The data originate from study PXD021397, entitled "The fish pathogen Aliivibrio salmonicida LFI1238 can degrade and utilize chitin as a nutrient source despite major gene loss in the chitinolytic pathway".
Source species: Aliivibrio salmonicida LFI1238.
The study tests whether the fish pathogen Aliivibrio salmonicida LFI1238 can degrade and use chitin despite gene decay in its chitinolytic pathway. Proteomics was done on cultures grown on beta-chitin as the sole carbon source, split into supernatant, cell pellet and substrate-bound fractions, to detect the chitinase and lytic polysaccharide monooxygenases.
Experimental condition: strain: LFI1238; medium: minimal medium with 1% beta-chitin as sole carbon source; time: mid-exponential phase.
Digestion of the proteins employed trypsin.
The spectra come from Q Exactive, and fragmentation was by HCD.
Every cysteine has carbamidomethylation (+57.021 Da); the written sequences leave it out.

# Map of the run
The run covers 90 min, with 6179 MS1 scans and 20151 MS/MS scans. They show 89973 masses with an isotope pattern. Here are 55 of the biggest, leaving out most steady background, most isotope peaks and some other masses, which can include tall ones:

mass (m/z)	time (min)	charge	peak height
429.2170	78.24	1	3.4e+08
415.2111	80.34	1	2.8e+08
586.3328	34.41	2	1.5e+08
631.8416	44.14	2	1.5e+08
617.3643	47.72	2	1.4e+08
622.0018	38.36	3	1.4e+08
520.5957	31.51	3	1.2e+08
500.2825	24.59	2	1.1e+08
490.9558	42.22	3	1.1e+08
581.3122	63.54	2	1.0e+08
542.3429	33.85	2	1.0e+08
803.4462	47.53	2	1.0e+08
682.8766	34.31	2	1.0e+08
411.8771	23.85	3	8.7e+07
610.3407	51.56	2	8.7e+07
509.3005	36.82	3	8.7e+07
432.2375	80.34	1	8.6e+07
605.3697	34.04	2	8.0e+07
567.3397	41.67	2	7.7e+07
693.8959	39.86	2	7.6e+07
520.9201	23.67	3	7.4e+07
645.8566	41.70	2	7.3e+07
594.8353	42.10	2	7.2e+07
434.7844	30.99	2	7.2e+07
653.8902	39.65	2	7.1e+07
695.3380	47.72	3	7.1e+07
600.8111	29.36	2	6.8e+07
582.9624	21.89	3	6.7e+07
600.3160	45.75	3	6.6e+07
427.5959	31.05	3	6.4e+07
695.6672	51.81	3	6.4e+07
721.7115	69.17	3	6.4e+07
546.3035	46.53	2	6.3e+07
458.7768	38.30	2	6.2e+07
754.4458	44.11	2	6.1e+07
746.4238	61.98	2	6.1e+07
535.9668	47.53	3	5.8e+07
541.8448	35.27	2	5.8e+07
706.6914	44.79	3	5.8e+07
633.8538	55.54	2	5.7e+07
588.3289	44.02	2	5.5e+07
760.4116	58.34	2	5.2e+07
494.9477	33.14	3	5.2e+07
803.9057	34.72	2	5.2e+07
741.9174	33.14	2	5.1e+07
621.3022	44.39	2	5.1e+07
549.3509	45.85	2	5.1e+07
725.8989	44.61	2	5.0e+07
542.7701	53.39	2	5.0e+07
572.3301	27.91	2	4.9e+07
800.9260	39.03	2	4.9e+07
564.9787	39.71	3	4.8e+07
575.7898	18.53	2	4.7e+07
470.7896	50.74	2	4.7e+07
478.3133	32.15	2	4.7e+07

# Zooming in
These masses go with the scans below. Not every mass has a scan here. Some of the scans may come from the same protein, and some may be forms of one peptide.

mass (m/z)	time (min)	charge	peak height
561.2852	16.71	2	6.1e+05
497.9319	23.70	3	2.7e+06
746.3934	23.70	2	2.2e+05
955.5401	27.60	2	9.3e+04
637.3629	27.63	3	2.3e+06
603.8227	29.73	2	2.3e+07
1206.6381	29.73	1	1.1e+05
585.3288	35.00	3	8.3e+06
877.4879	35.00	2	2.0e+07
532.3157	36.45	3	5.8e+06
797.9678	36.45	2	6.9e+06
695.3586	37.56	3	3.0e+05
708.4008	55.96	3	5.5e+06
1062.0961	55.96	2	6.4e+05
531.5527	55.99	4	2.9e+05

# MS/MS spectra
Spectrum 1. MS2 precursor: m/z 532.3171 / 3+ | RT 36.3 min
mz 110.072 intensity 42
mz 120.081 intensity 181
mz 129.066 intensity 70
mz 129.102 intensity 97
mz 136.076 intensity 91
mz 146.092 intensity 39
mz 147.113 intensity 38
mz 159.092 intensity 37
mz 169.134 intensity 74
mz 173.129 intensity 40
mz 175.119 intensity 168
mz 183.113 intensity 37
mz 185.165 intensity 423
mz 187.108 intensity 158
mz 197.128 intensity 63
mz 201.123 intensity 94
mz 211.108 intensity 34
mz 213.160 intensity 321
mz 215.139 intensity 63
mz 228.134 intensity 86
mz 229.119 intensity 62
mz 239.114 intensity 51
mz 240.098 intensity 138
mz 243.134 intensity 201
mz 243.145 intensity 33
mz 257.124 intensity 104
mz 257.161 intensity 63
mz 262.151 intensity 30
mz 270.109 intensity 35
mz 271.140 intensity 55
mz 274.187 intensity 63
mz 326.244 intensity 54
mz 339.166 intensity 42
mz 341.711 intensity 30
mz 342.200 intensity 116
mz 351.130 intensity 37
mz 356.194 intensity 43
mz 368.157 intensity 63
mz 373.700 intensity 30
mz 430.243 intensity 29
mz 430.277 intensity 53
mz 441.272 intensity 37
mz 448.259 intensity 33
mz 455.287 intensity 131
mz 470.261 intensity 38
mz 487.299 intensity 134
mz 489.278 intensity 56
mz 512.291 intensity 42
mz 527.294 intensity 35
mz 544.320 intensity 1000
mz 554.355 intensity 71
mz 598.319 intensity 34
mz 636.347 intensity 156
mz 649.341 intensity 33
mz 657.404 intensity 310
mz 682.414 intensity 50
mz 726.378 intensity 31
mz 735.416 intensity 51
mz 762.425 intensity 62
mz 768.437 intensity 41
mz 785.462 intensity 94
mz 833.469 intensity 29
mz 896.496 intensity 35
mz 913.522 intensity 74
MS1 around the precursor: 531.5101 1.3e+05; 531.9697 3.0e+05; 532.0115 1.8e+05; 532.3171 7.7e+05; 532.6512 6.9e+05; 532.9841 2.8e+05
Potential peptides: {"LVLEVQQQIGGGVVR": 0.99}
Protein: ATP synthase subunit beta (atpD, B6EHG4)
Labelled peaks:
175.119  y_1
274.187  y_2
430.277  y_4
487.299  y_5
544.320  y_6
657.404  y_7
785.462  y_8
913.522  y_9
213.160  b_2
326.244  b_3
455.287  b_4
554.355  b_5
682.414  b_6
257.161  y_2-NH3
527.294  y_6-NH3
768.437  y_8-NH3
896.496  y_9-NH3
185.165  a_2
201.123  internal-EV-CO
211.108  internal-EV-H2O
215.139  internal-LE-CO
228.134  internal-VQ
229.119  internal-EV
243.134  internal-LE
257.124  internal-QQ
271.140  internal-GGGV
342.200  internal-VLE
356.194  internal-VQQ
441.272  internal-VLEV
470.261  internal-LEVQ

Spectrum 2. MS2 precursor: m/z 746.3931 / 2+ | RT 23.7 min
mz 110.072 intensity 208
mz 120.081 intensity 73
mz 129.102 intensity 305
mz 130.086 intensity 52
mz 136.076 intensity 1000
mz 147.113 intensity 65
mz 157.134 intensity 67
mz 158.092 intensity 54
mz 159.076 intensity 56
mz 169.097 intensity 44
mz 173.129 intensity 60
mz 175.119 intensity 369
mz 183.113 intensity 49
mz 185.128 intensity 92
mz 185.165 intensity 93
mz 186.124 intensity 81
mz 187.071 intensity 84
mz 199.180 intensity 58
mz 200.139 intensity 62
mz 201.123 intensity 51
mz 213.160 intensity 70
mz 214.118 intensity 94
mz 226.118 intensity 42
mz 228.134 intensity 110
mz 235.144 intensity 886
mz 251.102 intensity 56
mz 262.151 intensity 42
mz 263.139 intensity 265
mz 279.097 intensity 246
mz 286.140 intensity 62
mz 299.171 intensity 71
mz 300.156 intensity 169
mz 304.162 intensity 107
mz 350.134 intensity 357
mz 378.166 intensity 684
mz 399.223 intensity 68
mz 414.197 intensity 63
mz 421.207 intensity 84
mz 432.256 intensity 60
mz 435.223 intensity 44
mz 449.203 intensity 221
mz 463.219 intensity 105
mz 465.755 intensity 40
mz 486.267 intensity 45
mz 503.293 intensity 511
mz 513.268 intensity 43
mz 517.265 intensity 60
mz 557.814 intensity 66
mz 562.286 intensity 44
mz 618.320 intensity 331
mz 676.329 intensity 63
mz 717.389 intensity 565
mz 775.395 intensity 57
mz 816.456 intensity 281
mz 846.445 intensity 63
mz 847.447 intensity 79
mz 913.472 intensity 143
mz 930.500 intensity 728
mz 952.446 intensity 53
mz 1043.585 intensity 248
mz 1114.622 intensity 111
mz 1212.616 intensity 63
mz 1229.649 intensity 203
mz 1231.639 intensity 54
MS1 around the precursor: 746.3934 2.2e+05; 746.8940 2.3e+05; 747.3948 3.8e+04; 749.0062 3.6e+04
Potential peptides: {"VYDALNVVDAKER": 0.99}
Protein: ATP synthase subunit beta (atpD, B6EHG4)
Labelled peaks:
175.119  y_1
304.162  y_2
432.256  y_3
503.293  y_4
618.320  y_5
717.389  y_6
816.456  y_7
930.500  y_8
465.755  y_8 2+
1043.585  y_9
1114.622  y_10
557.814  y_10 2+
1229.649  y_11
263.139  b_2
378.166  b_3
449.203  b_4
562.286  b_5
676.329  b_6
775.395  b_7
158.092  y_1-NH3
486.267  y_4-NH3
913.472  y_8-NH3
1212.616  y_11-NH3
235.144  a_2
421.207  a_4
157.134  internal-AL-CO
159.076  internal-DA-CO
185.128  internal-AL
186.124  internal-NV-CO
187.071  internal-DA
200.139  internal-AK
214.118  internal-NV
228.134  internal-LN
251.102  internal-YD-CO
279.097  internal-YD
286.140  internal-VDA
299.171  internal-ALN
300.156  internal-DAL
350.134  internal-YDA
414.197  internal-DALN
463.219  internal-YDAL
136.076  Imm-Y

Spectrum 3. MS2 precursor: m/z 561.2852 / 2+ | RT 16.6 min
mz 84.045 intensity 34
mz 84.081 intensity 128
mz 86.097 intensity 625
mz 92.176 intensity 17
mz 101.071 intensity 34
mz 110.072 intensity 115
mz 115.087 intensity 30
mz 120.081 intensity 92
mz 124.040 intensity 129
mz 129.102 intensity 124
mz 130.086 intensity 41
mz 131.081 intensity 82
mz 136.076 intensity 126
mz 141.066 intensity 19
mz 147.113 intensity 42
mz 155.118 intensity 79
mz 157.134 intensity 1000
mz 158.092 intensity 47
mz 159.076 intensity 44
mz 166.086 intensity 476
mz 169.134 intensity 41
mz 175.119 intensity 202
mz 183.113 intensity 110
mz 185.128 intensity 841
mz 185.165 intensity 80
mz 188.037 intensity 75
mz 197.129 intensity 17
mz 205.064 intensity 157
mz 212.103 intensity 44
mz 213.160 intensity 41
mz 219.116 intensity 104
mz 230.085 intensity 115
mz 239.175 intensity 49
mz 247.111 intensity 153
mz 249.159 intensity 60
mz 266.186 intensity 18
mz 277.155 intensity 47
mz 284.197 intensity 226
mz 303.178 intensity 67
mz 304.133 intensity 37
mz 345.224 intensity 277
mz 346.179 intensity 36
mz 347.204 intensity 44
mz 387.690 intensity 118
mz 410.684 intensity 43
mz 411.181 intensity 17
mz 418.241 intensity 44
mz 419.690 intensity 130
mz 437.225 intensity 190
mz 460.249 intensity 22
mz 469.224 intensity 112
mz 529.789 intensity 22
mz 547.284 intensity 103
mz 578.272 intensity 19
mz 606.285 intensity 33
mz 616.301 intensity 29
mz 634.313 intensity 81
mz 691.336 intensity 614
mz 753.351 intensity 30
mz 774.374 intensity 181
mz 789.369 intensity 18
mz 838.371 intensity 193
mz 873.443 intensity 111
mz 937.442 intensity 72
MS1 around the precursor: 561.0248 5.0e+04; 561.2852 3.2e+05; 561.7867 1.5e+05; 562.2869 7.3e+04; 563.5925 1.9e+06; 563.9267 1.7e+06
Potential peptides: {"AIVM[+15.9949]GSSDGLR": 0.99}
Protein: ATP synthase subunit beta (atpD, B6EHG4)
Labelled peaks:
175.119  y_1
345.224  y_3
460.249  y_4
547.284  y_5
634.313  y_6
691.336  y_7
838.371  y_8
419.690  y_8 2+
937.442  y_9
469.224  y_9 2+
185.128  b_2
284.197  b_3
158.092  y_1-NH3
616.301  y_6-H2O
774.374  y_8-CH4SO
387.690  y_8-CH4SO 2+
410.684  y_8-H2O 2+
411.181  y_8-NH3 2+
873.443  y_9-CH4SO
437.225  y_9-CH4SO 2+
266.186  b_3-H2O
157.134  a_2
185.165  internal-IV-CO
205.064  internal-M[+15.9949]G
213.160  internal-IV
219.116  internal-VM[+15.9949]-CO
247.111  internal-VM[+15.9949]
304.133  internal-VM[+15.9949]G
86.097  Imm-L/I

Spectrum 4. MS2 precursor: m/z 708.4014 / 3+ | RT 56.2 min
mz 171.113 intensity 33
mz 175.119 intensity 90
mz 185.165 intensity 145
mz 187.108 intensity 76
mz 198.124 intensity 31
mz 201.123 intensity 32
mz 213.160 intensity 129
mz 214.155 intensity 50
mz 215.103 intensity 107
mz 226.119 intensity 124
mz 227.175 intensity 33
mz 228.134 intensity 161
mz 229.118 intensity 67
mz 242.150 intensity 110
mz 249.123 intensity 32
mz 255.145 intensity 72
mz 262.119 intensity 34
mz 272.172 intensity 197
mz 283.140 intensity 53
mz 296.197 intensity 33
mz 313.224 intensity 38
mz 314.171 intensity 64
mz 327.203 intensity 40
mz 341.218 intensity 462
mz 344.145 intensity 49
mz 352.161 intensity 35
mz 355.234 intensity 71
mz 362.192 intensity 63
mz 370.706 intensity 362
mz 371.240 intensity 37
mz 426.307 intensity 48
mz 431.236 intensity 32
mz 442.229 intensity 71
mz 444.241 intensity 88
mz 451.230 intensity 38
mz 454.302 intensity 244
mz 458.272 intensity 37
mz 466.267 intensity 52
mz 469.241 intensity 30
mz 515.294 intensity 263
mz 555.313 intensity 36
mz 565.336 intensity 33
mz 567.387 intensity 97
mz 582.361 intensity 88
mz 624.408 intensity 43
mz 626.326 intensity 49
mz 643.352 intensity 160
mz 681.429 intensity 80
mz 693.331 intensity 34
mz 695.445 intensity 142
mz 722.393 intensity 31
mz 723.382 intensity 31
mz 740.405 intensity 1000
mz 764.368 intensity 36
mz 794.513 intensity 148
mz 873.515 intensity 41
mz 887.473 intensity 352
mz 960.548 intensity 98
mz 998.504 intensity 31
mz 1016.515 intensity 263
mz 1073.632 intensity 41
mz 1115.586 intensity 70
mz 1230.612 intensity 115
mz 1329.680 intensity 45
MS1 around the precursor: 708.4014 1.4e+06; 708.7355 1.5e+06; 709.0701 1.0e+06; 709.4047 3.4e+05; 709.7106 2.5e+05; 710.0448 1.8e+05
Potential peptides: {"IVQIIGAVVDVEFPQGSVPR": 0.99}
Protein: ATP synthase subunit beta (atpD, B6EHG4)
Labelled peaks:
175.119  y_1
272.172  y_2
371.240  y_3
458.272  y_4
515.294  y_5
643.352  y_6
740.405  y_7
370.706  y_7 2+
887.473  y_8
444.241  y_8 2+
1016.515  y_9
1115.586  y_10
1230.612  y_11
1329.680  y_12
213.160  b_2
341.218  b_3
454.302  b_4
567.387  b_5
624.408  b_6
695.445  b_7
794.513  b_8
255.145  y_2-NH3
626.326  y_6-NH3
722.393  y_7-H2O
723.382  y_7-NH3
362.192  y_7-NH3 2+
998.504  y_9-H2O
185.165  a_2
313.224  a_3
426.307  a_4
171.113  internal-IG
187.108  internal-SV
198.124  internal-PQ-CO
201.123  internal-VE-CO
214.155  internal-QI-CO
215.103  internal-VD
226.119  internal-PQ
227.175  internal-II
228.134  internal-VQ
229.118  internal-VE
242.150  internal-QI
283.140  internal-PQG
314.171  internal-VVD
327.203  internal-GAVV
344.145  internal-DVE
355.234  internal-QII
469.241  internal-PQGSV

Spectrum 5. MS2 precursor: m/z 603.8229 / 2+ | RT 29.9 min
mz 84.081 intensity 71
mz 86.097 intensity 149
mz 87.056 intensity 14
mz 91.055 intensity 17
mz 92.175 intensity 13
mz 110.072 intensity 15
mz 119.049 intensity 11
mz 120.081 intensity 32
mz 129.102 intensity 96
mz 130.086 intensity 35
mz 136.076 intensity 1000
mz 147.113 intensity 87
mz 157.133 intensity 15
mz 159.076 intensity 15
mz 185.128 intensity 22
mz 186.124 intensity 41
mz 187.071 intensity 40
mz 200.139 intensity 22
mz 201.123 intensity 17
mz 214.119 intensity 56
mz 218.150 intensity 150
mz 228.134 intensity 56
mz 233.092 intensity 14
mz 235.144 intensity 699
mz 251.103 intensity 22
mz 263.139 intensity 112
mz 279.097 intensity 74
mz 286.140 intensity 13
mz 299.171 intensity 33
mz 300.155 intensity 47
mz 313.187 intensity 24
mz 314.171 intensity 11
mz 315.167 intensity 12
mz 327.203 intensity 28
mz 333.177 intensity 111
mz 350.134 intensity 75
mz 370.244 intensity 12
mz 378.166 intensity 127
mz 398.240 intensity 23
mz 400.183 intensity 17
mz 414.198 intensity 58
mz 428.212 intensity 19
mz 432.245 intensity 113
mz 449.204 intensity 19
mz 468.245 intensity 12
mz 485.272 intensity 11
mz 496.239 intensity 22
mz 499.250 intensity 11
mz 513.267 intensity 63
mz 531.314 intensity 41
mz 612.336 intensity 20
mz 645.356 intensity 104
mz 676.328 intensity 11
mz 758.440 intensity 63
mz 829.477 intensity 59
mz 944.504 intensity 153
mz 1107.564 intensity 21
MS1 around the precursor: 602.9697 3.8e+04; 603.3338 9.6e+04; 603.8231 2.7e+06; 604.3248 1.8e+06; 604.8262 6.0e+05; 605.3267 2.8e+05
Against scan 2, the neutral mass is about 285.14 Da lighter. Shared peaks include scan 2's b_2, b_3, b_4 and b_6. Shifted by that mass: that scan's y_3 to 147.113 (y_1 here), y_4 to 218.150 (y_2 here), y_5 to 333.177 (y_3 here), y_6 to 432.245 (y_4 here), y_7 to 531.314 (y_5 here).
Potential peptides: {"VYDALNVVDAK": 0.99}
Protein: ATP synthase subunit beta (atpD, B6EHG4)
Labelled peaks:
147.113  y_1
218.150  y_2
333.177  y_3
432.245  y_4
531.314  y_5
645.356  y_6
758.440  y_7
829.477  y_8
944.504  y_9
1107.564  y_10
263.139  b_2
378.166  b_3
449.204  b_4
676.328  b_6
129.102  y_1-H2O
130.086  y_1-NH3
200.139  y_2-H2O
201.123  y_2-NH3
315.167  y_3-H2O
235.144  a_2
157.133  internal-AL-CO
159.076  internal-DA-CO
185.128  internal-AL
186.124  internal-NV-CO
187.071  internal-DA
214.119  internal-NV
228.134  internal-LN
251.103  internal-YD-CO
279.097  internal-YD
286.140  internal-VDA
299.171  internal-ALN
300.155  internal-DAL
313.187  internal-NVV
314.171  internal-VVD
327.203  internal-LNV
350.134  internal-YDA
398.240  internal-ALNV
414.198  internal-DALN
428.212  internal-NVVD
84.081  Imm-K-NH3
86.097  Imm-L/I
87.056  Imm-N
136.076  Imm-Y

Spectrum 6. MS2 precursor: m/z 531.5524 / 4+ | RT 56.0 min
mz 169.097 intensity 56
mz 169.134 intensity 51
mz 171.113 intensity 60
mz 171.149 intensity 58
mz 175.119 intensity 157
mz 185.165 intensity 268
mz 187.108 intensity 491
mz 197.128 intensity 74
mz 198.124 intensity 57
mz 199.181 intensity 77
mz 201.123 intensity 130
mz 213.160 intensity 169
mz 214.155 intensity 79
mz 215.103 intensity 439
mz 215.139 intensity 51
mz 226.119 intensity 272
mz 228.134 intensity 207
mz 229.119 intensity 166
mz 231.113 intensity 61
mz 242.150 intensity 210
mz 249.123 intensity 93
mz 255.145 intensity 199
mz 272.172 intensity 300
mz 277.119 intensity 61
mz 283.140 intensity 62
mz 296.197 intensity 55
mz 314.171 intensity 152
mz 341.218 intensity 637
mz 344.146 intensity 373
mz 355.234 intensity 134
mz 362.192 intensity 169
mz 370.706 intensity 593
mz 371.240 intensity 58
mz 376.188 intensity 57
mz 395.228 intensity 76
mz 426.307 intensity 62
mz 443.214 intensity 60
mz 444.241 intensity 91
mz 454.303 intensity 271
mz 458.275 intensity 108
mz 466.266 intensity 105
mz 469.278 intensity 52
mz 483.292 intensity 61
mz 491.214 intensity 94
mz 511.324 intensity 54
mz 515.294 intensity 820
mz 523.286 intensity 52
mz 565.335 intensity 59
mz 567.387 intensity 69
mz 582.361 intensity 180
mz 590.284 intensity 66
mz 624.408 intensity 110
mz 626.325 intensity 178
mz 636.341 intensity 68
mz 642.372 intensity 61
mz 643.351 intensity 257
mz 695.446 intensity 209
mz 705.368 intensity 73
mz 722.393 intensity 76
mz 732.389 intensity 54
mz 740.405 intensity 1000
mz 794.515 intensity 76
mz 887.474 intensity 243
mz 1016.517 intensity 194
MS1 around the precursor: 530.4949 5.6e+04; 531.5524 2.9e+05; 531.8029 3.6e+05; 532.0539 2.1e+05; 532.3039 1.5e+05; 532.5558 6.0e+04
Same neutral mass as scan 4, at another charge and at about the same time. Recurring here: scan 4's y_4, y_5, y_6, y_7, y_7 2+, y_8, y_8 2+ and y_9.
Potential peptides: {"IVQIIGAVVDVEFPQGSVPR": 0.99}
Protein: ATP synthase subunit beta (atpD, B6EHG4)
Labelled peaks:
175.119  y_1
272.172  y_2
371.240  y_3
458.275  y_4
515.294  y_5
643.351  y_6
740.405  y_7
370.706  y_7 2+
887.474  y_8
444.241  y_8 2+
1016.517  y_9
213.160  b_2
341.218  b_3
454.303  b_4
567.387  b_5
624.408  b_6
695.446  b_7
794.515  b_8
255.145  y_2-NH3
626.325  y_6-NH3
722.393  y_7-H2O
362.192  y_7-NH3 2+
185.165  a_2
426.307  a_4
169.097  internal-SV-H2O
169.134  internal-VP-CO
171.113  internal-IG
187.108  internal-SV
197.128  internal-VP
198.124  internal-PQ-CO
201.123  internal-VE-CO
214.155  internal-QI-CO
215.103  internal-VD
226.119  internal-PQ
228.134  internal-VQ
229.119  internal-VE
242.150  internal-QI
249.123  internal-EF-CO
277.119  internal-EF
283.140  internal-PQG
314.171  internal-VVD
344.146  internal-DVE
355.234  internal-QII
376.188  internal-VEF
443.214  internal-VDVE
491.214  internal-DVEF

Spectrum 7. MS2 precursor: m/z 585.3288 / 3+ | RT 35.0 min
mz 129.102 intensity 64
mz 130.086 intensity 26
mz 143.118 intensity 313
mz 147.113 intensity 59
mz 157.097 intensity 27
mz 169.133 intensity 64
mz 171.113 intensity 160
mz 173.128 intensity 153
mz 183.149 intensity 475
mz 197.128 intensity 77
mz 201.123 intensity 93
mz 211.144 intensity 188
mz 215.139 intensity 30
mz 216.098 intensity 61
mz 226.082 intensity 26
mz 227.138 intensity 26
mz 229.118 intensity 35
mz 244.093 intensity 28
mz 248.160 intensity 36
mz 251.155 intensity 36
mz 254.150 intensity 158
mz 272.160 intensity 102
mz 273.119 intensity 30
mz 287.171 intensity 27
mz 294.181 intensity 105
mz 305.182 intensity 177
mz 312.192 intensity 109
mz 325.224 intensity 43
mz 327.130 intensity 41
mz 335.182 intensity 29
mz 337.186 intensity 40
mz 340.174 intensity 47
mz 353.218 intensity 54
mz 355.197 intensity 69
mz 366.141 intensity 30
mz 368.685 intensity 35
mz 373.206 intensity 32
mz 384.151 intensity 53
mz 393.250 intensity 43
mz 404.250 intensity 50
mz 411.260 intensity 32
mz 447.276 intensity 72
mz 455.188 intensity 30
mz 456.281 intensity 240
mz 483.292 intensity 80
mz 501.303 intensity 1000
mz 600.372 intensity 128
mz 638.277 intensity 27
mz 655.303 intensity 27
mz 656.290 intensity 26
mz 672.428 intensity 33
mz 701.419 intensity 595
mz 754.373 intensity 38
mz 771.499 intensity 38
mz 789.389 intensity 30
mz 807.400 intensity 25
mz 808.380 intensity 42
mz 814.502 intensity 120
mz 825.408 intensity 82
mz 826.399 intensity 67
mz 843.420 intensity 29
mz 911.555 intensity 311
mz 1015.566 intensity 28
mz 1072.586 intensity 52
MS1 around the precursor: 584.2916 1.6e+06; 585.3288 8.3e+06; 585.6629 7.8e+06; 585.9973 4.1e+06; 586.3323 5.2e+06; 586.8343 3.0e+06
Potential peptides: {"GLTVENTGAPITVPVGTK": 0.99}
Protein: ATP synthase subunit beta (atpD, B6EHG4)
Labelled peaks:
147.113  y_1
248.160  y_2
305.182  y_3
404.250  y_4
501.303  y_5
251.155  y_5 2+
600.372  y_6
701.419  y_7
814.502  y_8
911.555  y_9
456.281  y_9 2+
171.113  b_2
272.160  b_3
843.420  b_9
129.102  y_1-H2O
130.086  y_1-NH3
287.171  y_3-H2O
483.292  y_5-H2O
447.276  y_9-H2O 2+
254.150  b_3-H2O
353.218  b_4-H2O
754.373  b_8-H2O
825.408  b_9-H2O
826.399  b_9-NH3
143.118  a_2
157.097  internal-VG
169.133  internal-VP-CO
173.128  internal-TV-CO
183.149  internal-PI-CO
197.128  internal-VP
201.123  internal-TV
211.144  internal-PI
215.139  internal-LT
216.098  internal-NT
226.082  internal-EN-H2O
229.118  internal-VE
244.093  internal-EN
273.119  internal-NTG
294.181  internal-PIT-H2O
312.192  internal-PIT
355.197  internal-PVGT
411.260  internal-PITV

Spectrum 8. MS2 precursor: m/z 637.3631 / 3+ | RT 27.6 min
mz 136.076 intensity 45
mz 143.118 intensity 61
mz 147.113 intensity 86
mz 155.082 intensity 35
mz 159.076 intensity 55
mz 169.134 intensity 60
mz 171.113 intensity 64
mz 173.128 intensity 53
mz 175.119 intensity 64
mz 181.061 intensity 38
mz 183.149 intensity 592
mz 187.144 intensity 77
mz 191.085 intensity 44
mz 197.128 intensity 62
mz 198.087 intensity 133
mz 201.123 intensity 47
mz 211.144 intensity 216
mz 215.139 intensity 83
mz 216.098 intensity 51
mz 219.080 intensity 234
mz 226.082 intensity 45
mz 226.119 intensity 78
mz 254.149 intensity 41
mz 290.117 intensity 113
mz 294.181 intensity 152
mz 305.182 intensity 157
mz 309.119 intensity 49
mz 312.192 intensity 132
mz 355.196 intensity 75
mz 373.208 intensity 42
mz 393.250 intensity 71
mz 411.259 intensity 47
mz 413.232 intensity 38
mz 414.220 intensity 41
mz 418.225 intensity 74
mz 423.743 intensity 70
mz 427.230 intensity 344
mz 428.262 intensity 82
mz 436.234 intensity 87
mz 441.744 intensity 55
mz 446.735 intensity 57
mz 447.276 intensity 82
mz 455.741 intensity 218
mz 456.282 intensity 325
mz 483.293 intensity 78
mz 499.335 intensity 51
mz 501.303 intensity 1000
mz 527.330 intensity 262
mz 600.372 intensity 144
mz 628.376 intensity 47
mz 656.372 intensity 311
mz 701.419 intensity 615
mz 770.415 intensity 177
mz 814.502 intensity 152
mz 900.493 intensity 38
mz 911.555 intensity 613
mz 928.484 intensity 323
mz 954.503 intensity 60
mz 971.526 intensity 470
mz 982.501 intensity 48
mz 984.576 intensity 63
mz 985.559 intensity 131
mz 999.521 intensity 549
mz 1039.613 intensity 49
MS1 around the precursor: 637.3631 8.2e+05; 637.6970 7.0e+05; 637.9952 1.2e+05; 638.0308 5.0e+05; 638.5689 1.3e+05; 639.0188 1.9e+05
Relative to scan 7, this peptide measures about 156.10 Da heavier. Shared peaks include that scan's y_1, y_3, y_5, y_6, y_7, y_8, y_9 and y_9 2+. Shifted by that mass: that scan's b_3 to 428.262 (b_4 here), b_9 to 999.521 (b_10 here).
Potential peptides: {"RGLTVENTGAPITVPVGTK": 0.99}
Protein: ATP synthase subunit beta (atpD, B6EHG4)
Labelled peaks:
147.113  y_1
305.182  y_3
501.303  y_5
600.372  y_6
701.419  y_7
814.502  y_8
911.555  y_9
456.282  y_9 2+
1039.613  y_11
428.262  b_4
527.330  b_5
656.372  b_6
770.415  b_7
436.234  b_8 2+
928.484  b_9
999.521  b_10
483.293  y_5-H2O
447.276  y_9-H2O 2+
427.230  b_8-H2O 2+
455.741  b_9-H2O 2+
982.501  b_10-NH3
499.335  a_5
628.376  a_6
900.493  a_9
971.526  a_10
143.118  internal-GL-CO
159.076  internal-TG
169.134  internal-VP-CO
171.113  internal-GL
173.128  internal-TV-CO
183.149  internal-PI-CO
187.144  internal-LT-CO
197.128  internal-VP
198.087  internal-NT-H2O
201.123  internal-TV
211.144  internal-PI
215.139  internal-LT
216.098  internal-NT
226.119  internal-GAP
254.149  internal-PVG
294.181  internal-PIT-H2O
312.192  internal-PIT
355.196  internal-PVGT
411.259  internal-PITV

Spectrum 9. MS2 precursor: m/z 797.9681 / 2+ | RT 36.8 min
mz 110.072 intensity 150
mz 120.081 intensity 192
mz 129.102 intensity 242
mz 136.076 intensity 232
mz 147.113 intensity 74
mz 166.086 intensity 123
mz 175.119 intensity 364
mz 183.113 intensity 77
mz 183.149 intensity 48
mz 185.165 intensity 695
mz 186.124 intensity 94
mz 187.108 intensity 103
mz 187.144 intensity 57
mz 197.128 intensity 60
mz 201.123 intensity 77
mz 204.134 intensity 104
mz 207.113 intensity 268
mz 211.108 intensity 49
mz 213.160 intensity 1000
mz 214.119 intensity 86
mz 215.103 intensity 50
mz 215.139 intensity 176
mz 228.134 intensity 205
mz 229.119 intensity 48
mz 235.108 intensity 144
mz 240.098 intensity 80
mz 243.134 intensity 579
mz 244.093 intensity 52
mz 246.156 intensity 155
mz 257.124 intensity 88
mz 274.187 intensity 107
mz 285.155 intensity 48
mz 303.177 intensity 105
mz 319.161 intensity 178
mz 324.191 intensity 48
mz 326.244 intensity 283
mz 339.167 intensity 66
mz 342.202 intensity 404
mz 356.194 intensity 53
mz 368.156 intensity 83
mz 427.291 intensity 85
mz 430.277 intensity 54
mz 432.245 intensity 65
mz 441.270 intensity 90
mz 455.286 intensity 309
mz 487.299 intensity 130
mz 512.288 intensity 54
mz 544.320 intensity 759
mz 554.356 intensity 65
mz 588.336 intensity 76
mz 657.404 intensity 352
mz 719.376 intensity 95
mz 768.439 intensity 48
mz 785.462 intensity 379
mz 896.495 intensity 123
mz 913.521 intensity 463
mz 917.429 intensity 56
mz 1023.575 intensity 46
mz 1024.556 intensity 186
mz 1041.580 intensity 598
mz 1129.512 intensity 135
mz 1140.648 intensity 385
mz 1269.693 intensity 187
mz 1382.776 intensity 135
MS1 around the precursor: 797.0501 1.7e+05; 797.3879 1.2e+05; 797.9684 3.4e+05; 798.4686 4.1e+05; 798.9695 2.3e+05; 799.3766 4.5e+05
Same neutral mass as scan 1, in a different charge state and at about the same time. Shared peaks include scan 1's y_1, y_2, y_4, y_5, y_6, y_7, y_8 and y_9.
Potential peptides: {"LVLEVQQQIGGGVVR": 0.99}
Protein: ATP synthase subunit beta (atpD, B6EHG4)
Labelled peaks:
175.119  y_1
274.187  y_2
430.277  y_4
487.299  y_5
544.320  y_6
657.404  y_7
785.462  y_8
913.521  y_9
1041.580  y_10
1140.648  y_11
1269.693  y_12
1382.776  y_13
213.160  b_2
326.244  b_3
455.286  b_4
554.356  b_5
768.439  y_8-NH3
896.495  y_9-NH3
1024.556  y_10-NH3
185.165  a_2
427.291  a_4
201.123  internal-EV-CO
211.108  internal-EV-H2O
214.119  internal-GGV
215.139  internal-LE-CO
228.134  internal-VQ
229.119  internal-EV
243.134  internal-LE
257.124  internal-QQ
285.155  internal-IGGG
324.191  internal-VLE-H2O
342.202  internal-VLE
356.194  internal-VQQ
441.270  internal-VLEV

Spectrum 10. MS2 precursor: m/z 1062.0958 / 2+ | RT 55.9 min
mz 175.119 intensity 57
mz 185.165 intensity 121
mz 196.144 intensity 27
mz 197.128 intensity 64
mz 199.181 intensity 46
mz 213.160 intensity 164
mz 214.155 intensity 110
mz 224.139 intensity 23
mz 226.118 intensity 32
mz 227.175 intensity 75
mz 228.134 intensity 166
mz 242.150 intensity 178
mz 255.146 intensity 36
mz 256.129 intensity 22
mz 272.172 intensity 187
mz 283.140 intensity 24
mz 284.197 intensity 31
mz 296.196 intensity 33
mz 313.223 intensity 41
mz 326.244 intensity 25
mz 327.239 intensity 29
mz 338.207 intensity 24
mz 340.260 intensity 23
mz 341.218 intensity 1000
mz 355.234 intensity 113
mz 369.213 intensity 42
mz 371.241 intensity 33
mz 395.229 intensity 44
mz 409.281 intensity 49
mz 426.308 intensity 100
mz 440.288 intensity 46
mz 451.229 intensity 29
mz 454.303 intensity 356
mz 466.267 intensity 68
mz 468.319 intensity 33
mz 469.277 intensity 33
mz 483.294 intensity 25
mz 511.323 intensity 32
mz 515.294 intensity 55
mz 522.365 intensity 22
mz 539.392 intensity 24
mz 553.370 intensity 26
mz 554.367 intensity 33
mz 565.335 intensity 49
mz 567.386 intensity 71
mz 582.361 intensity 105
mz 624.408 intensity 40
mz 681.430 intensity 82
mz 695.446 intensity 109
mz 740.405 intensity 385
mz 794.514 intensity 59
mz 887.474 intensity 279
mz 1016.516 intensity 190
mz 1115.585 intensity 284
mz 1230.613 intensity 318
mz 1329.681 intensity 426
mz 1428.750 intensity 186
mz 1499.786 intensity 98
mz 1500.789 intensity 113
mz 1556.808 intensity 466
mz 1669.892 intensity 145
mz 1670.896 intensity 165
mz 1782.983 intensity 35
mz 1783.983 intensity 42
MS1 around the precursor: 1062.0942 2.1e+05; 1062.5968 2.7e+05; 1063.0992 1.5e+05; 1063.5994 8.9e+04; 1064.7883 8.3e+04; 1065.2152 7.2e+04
The same neutral mass as scan 6, in a different charge state and at about the same time. Recurring here: that scan's b_8, y_1, y_2, y_3, y_5, y_7, y_8 and y_9.
Potential peptides: {"IVQIIGAVVDVEFPQGSVPR": 0.99}
Protein: ATP synthase subunit beta (atpD, B6EHG4)
Labelled peaks:
175.119  y_1
272.172  y_2
371.241  y_3
515.294  y_5
740.405  y_7
887.474  y_8
1016.516  y_9
1115.585  y_10
1230.613  y_11
1329.681  y_12
1428.750  y_13
1499.786  y_14
1556.808  y_15
1669.892  y_16
1782.983  y_17
213.160  b_2
341.218  b_3
454.303  b_4
567.386  b_5
624.408  b_6
695.446  b_7
794.514  b_8
255.146  y_2-NH3
185.165  a_2
313.223  a_3
426.308  a_4
539.392  a_5
197.128  internal-VP
199.181  internal-II-CO
214.155  internal-QI-CO
226.118  internal-PQ
227.175  internal-II
228.134  internal-VQ
242.150  internal-QI
283.140  internal-PQG
284.197  internal-IIG
355.234  internal-QII
1500.789  y_14 isotope
1670.896  y_16 isotope
1783.983  y_17 isotope

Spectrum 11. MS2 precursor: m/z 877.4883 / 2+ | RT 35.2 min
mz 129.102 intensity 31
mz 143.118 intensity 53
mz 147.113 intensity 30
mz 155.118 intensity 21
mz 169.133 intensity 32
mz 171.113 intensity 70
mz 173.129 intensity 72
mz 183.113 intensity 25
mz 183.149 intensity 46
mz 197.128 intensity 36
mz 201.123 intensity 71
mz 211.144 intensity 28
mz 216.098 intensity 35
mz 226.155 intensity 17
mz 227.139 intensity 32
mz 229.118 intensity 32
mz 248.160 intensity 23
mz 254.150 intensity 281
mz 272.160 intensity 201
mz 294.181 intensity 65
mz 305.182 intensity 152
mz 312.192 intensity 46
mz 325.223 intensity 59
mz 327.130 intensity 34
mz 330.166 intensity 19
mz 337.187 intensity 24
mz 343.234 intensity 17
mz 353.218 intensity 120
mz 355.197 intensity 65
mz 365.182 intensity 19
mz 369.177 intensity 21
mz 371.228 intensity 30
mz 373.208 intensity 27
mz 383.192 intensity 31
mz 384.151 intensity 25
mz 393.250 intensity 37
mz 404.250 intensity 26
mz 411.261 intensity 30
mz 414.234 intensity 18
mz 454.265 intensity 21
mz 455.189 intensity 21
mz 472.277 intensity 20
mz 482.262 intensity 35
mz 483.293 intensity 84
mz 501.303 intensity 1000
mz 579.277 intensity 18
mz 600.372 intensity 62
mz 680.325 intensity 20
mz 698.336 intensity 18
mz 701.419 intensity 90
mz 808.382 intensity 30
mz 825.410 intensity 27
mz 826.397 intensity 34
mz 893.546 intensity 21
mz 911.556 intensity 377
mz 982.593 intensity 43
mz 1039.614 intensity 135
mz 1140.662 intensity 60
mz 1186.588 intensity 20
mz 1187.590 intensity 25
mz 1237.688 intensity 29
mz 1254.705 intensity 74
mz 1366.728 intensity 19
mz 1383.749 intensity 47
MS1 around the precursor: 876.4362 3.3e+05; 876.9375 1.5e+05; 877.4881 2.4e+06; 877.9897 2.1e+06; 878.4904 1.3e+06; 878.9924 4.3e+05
Same neutral mass as scan 7, in a different charge state and at about the same time. Recurring here: scan 7's y_1, y_2, y_3, y_4, y_5, y_6, y_7 and y_9.
Potential peptides: {"GLTVENTGAPITVPVGTK": 0.99}
Protein: ATP synthase subunit beta (atpD, B6EHG4)
Labelled peaks:
147.113  y_1
248.160  y_2
305.182  y_3
404.250  y_4
501.303  y_5
600.372  y_6
701.419  y_7
911.556  y_9
982.593  y_10
1039.614  y_11
1140.662  y_12
1254.705  y_13
1383.749  y_14
171.113  b_2
272.160  b_3
371.228  b_4
129.102  y_1-H2O
483.293  y_5-H2O
893.546  y_9-H2O
1237.688  y_13-NH3
1366.728  y_14-NH3
254.150  b_3-H2O
353.218  b_4-H2O
482.262  b_5-H2O
698.336  b_7-NH3
825.410  b_9-H2O
826.397  b_9-NH3
143.118  a_2
343.234  a_4
169.133  internal-VP-CO
173.129  internal-TV-CO
183.113  internal-TV-H2O
183.149  internal-PI-CO
197.128  internal-VP
201.123  internal-TV
211.144  internal-PI
216.098  internal-NT
229.118  internal-VE
294.181  internal-PIT-H2O
312.192  internal-PIT
330.166  internal-TVE
355.197  internal-PVGT
411.261  internal-PITV

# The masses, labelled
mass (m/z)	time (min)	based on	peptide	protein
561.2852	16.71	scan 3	AIVM[+15.9949]GSSDGLR	atpD
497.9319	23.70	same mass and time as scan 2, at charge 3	VYDALNVVDAKER	atpD
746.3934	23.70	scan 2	VYDALNVVDAKER	atpD
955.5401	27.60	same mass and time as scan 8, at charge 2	RGLTVENTGAPITVPVGTK	atpD
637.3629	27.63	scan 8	RGLTVENTGAPITVPVGTK	atpD
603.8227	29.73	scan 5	VYDALNVVDAK	atpD
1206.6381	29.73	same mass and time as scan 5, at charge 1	VYDALNVVDAK	atpD
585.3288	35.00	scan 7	GLTVENTGAPITVPVGTK	atpD
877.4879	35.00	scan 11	GLTVENTGAPITVPVGTK	atpD
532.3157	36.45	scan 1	LVLEVQQQIGGGVVR	atpD
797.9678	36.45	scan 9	LVLEVQQQIGGGVVR	atpD
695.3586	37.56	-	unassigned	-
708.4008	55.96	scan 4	IVQIIGAVVDVEFPQGSVPR	atpD
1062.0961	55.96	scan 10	IVQIIGAVVDVEFPQGSVPR	atpD
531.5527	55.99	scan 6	IVQIIGAVVDVEFPQGSVPR	atpD

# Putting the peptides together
- Scans 1, 2, 3, 4, 5, 6, 7, 8, 9, 10 and 11: 7 peptides of ATP synthase subunit beta (atpD, B6EHG4). These scans cover residues 6-83 of its 467 residues.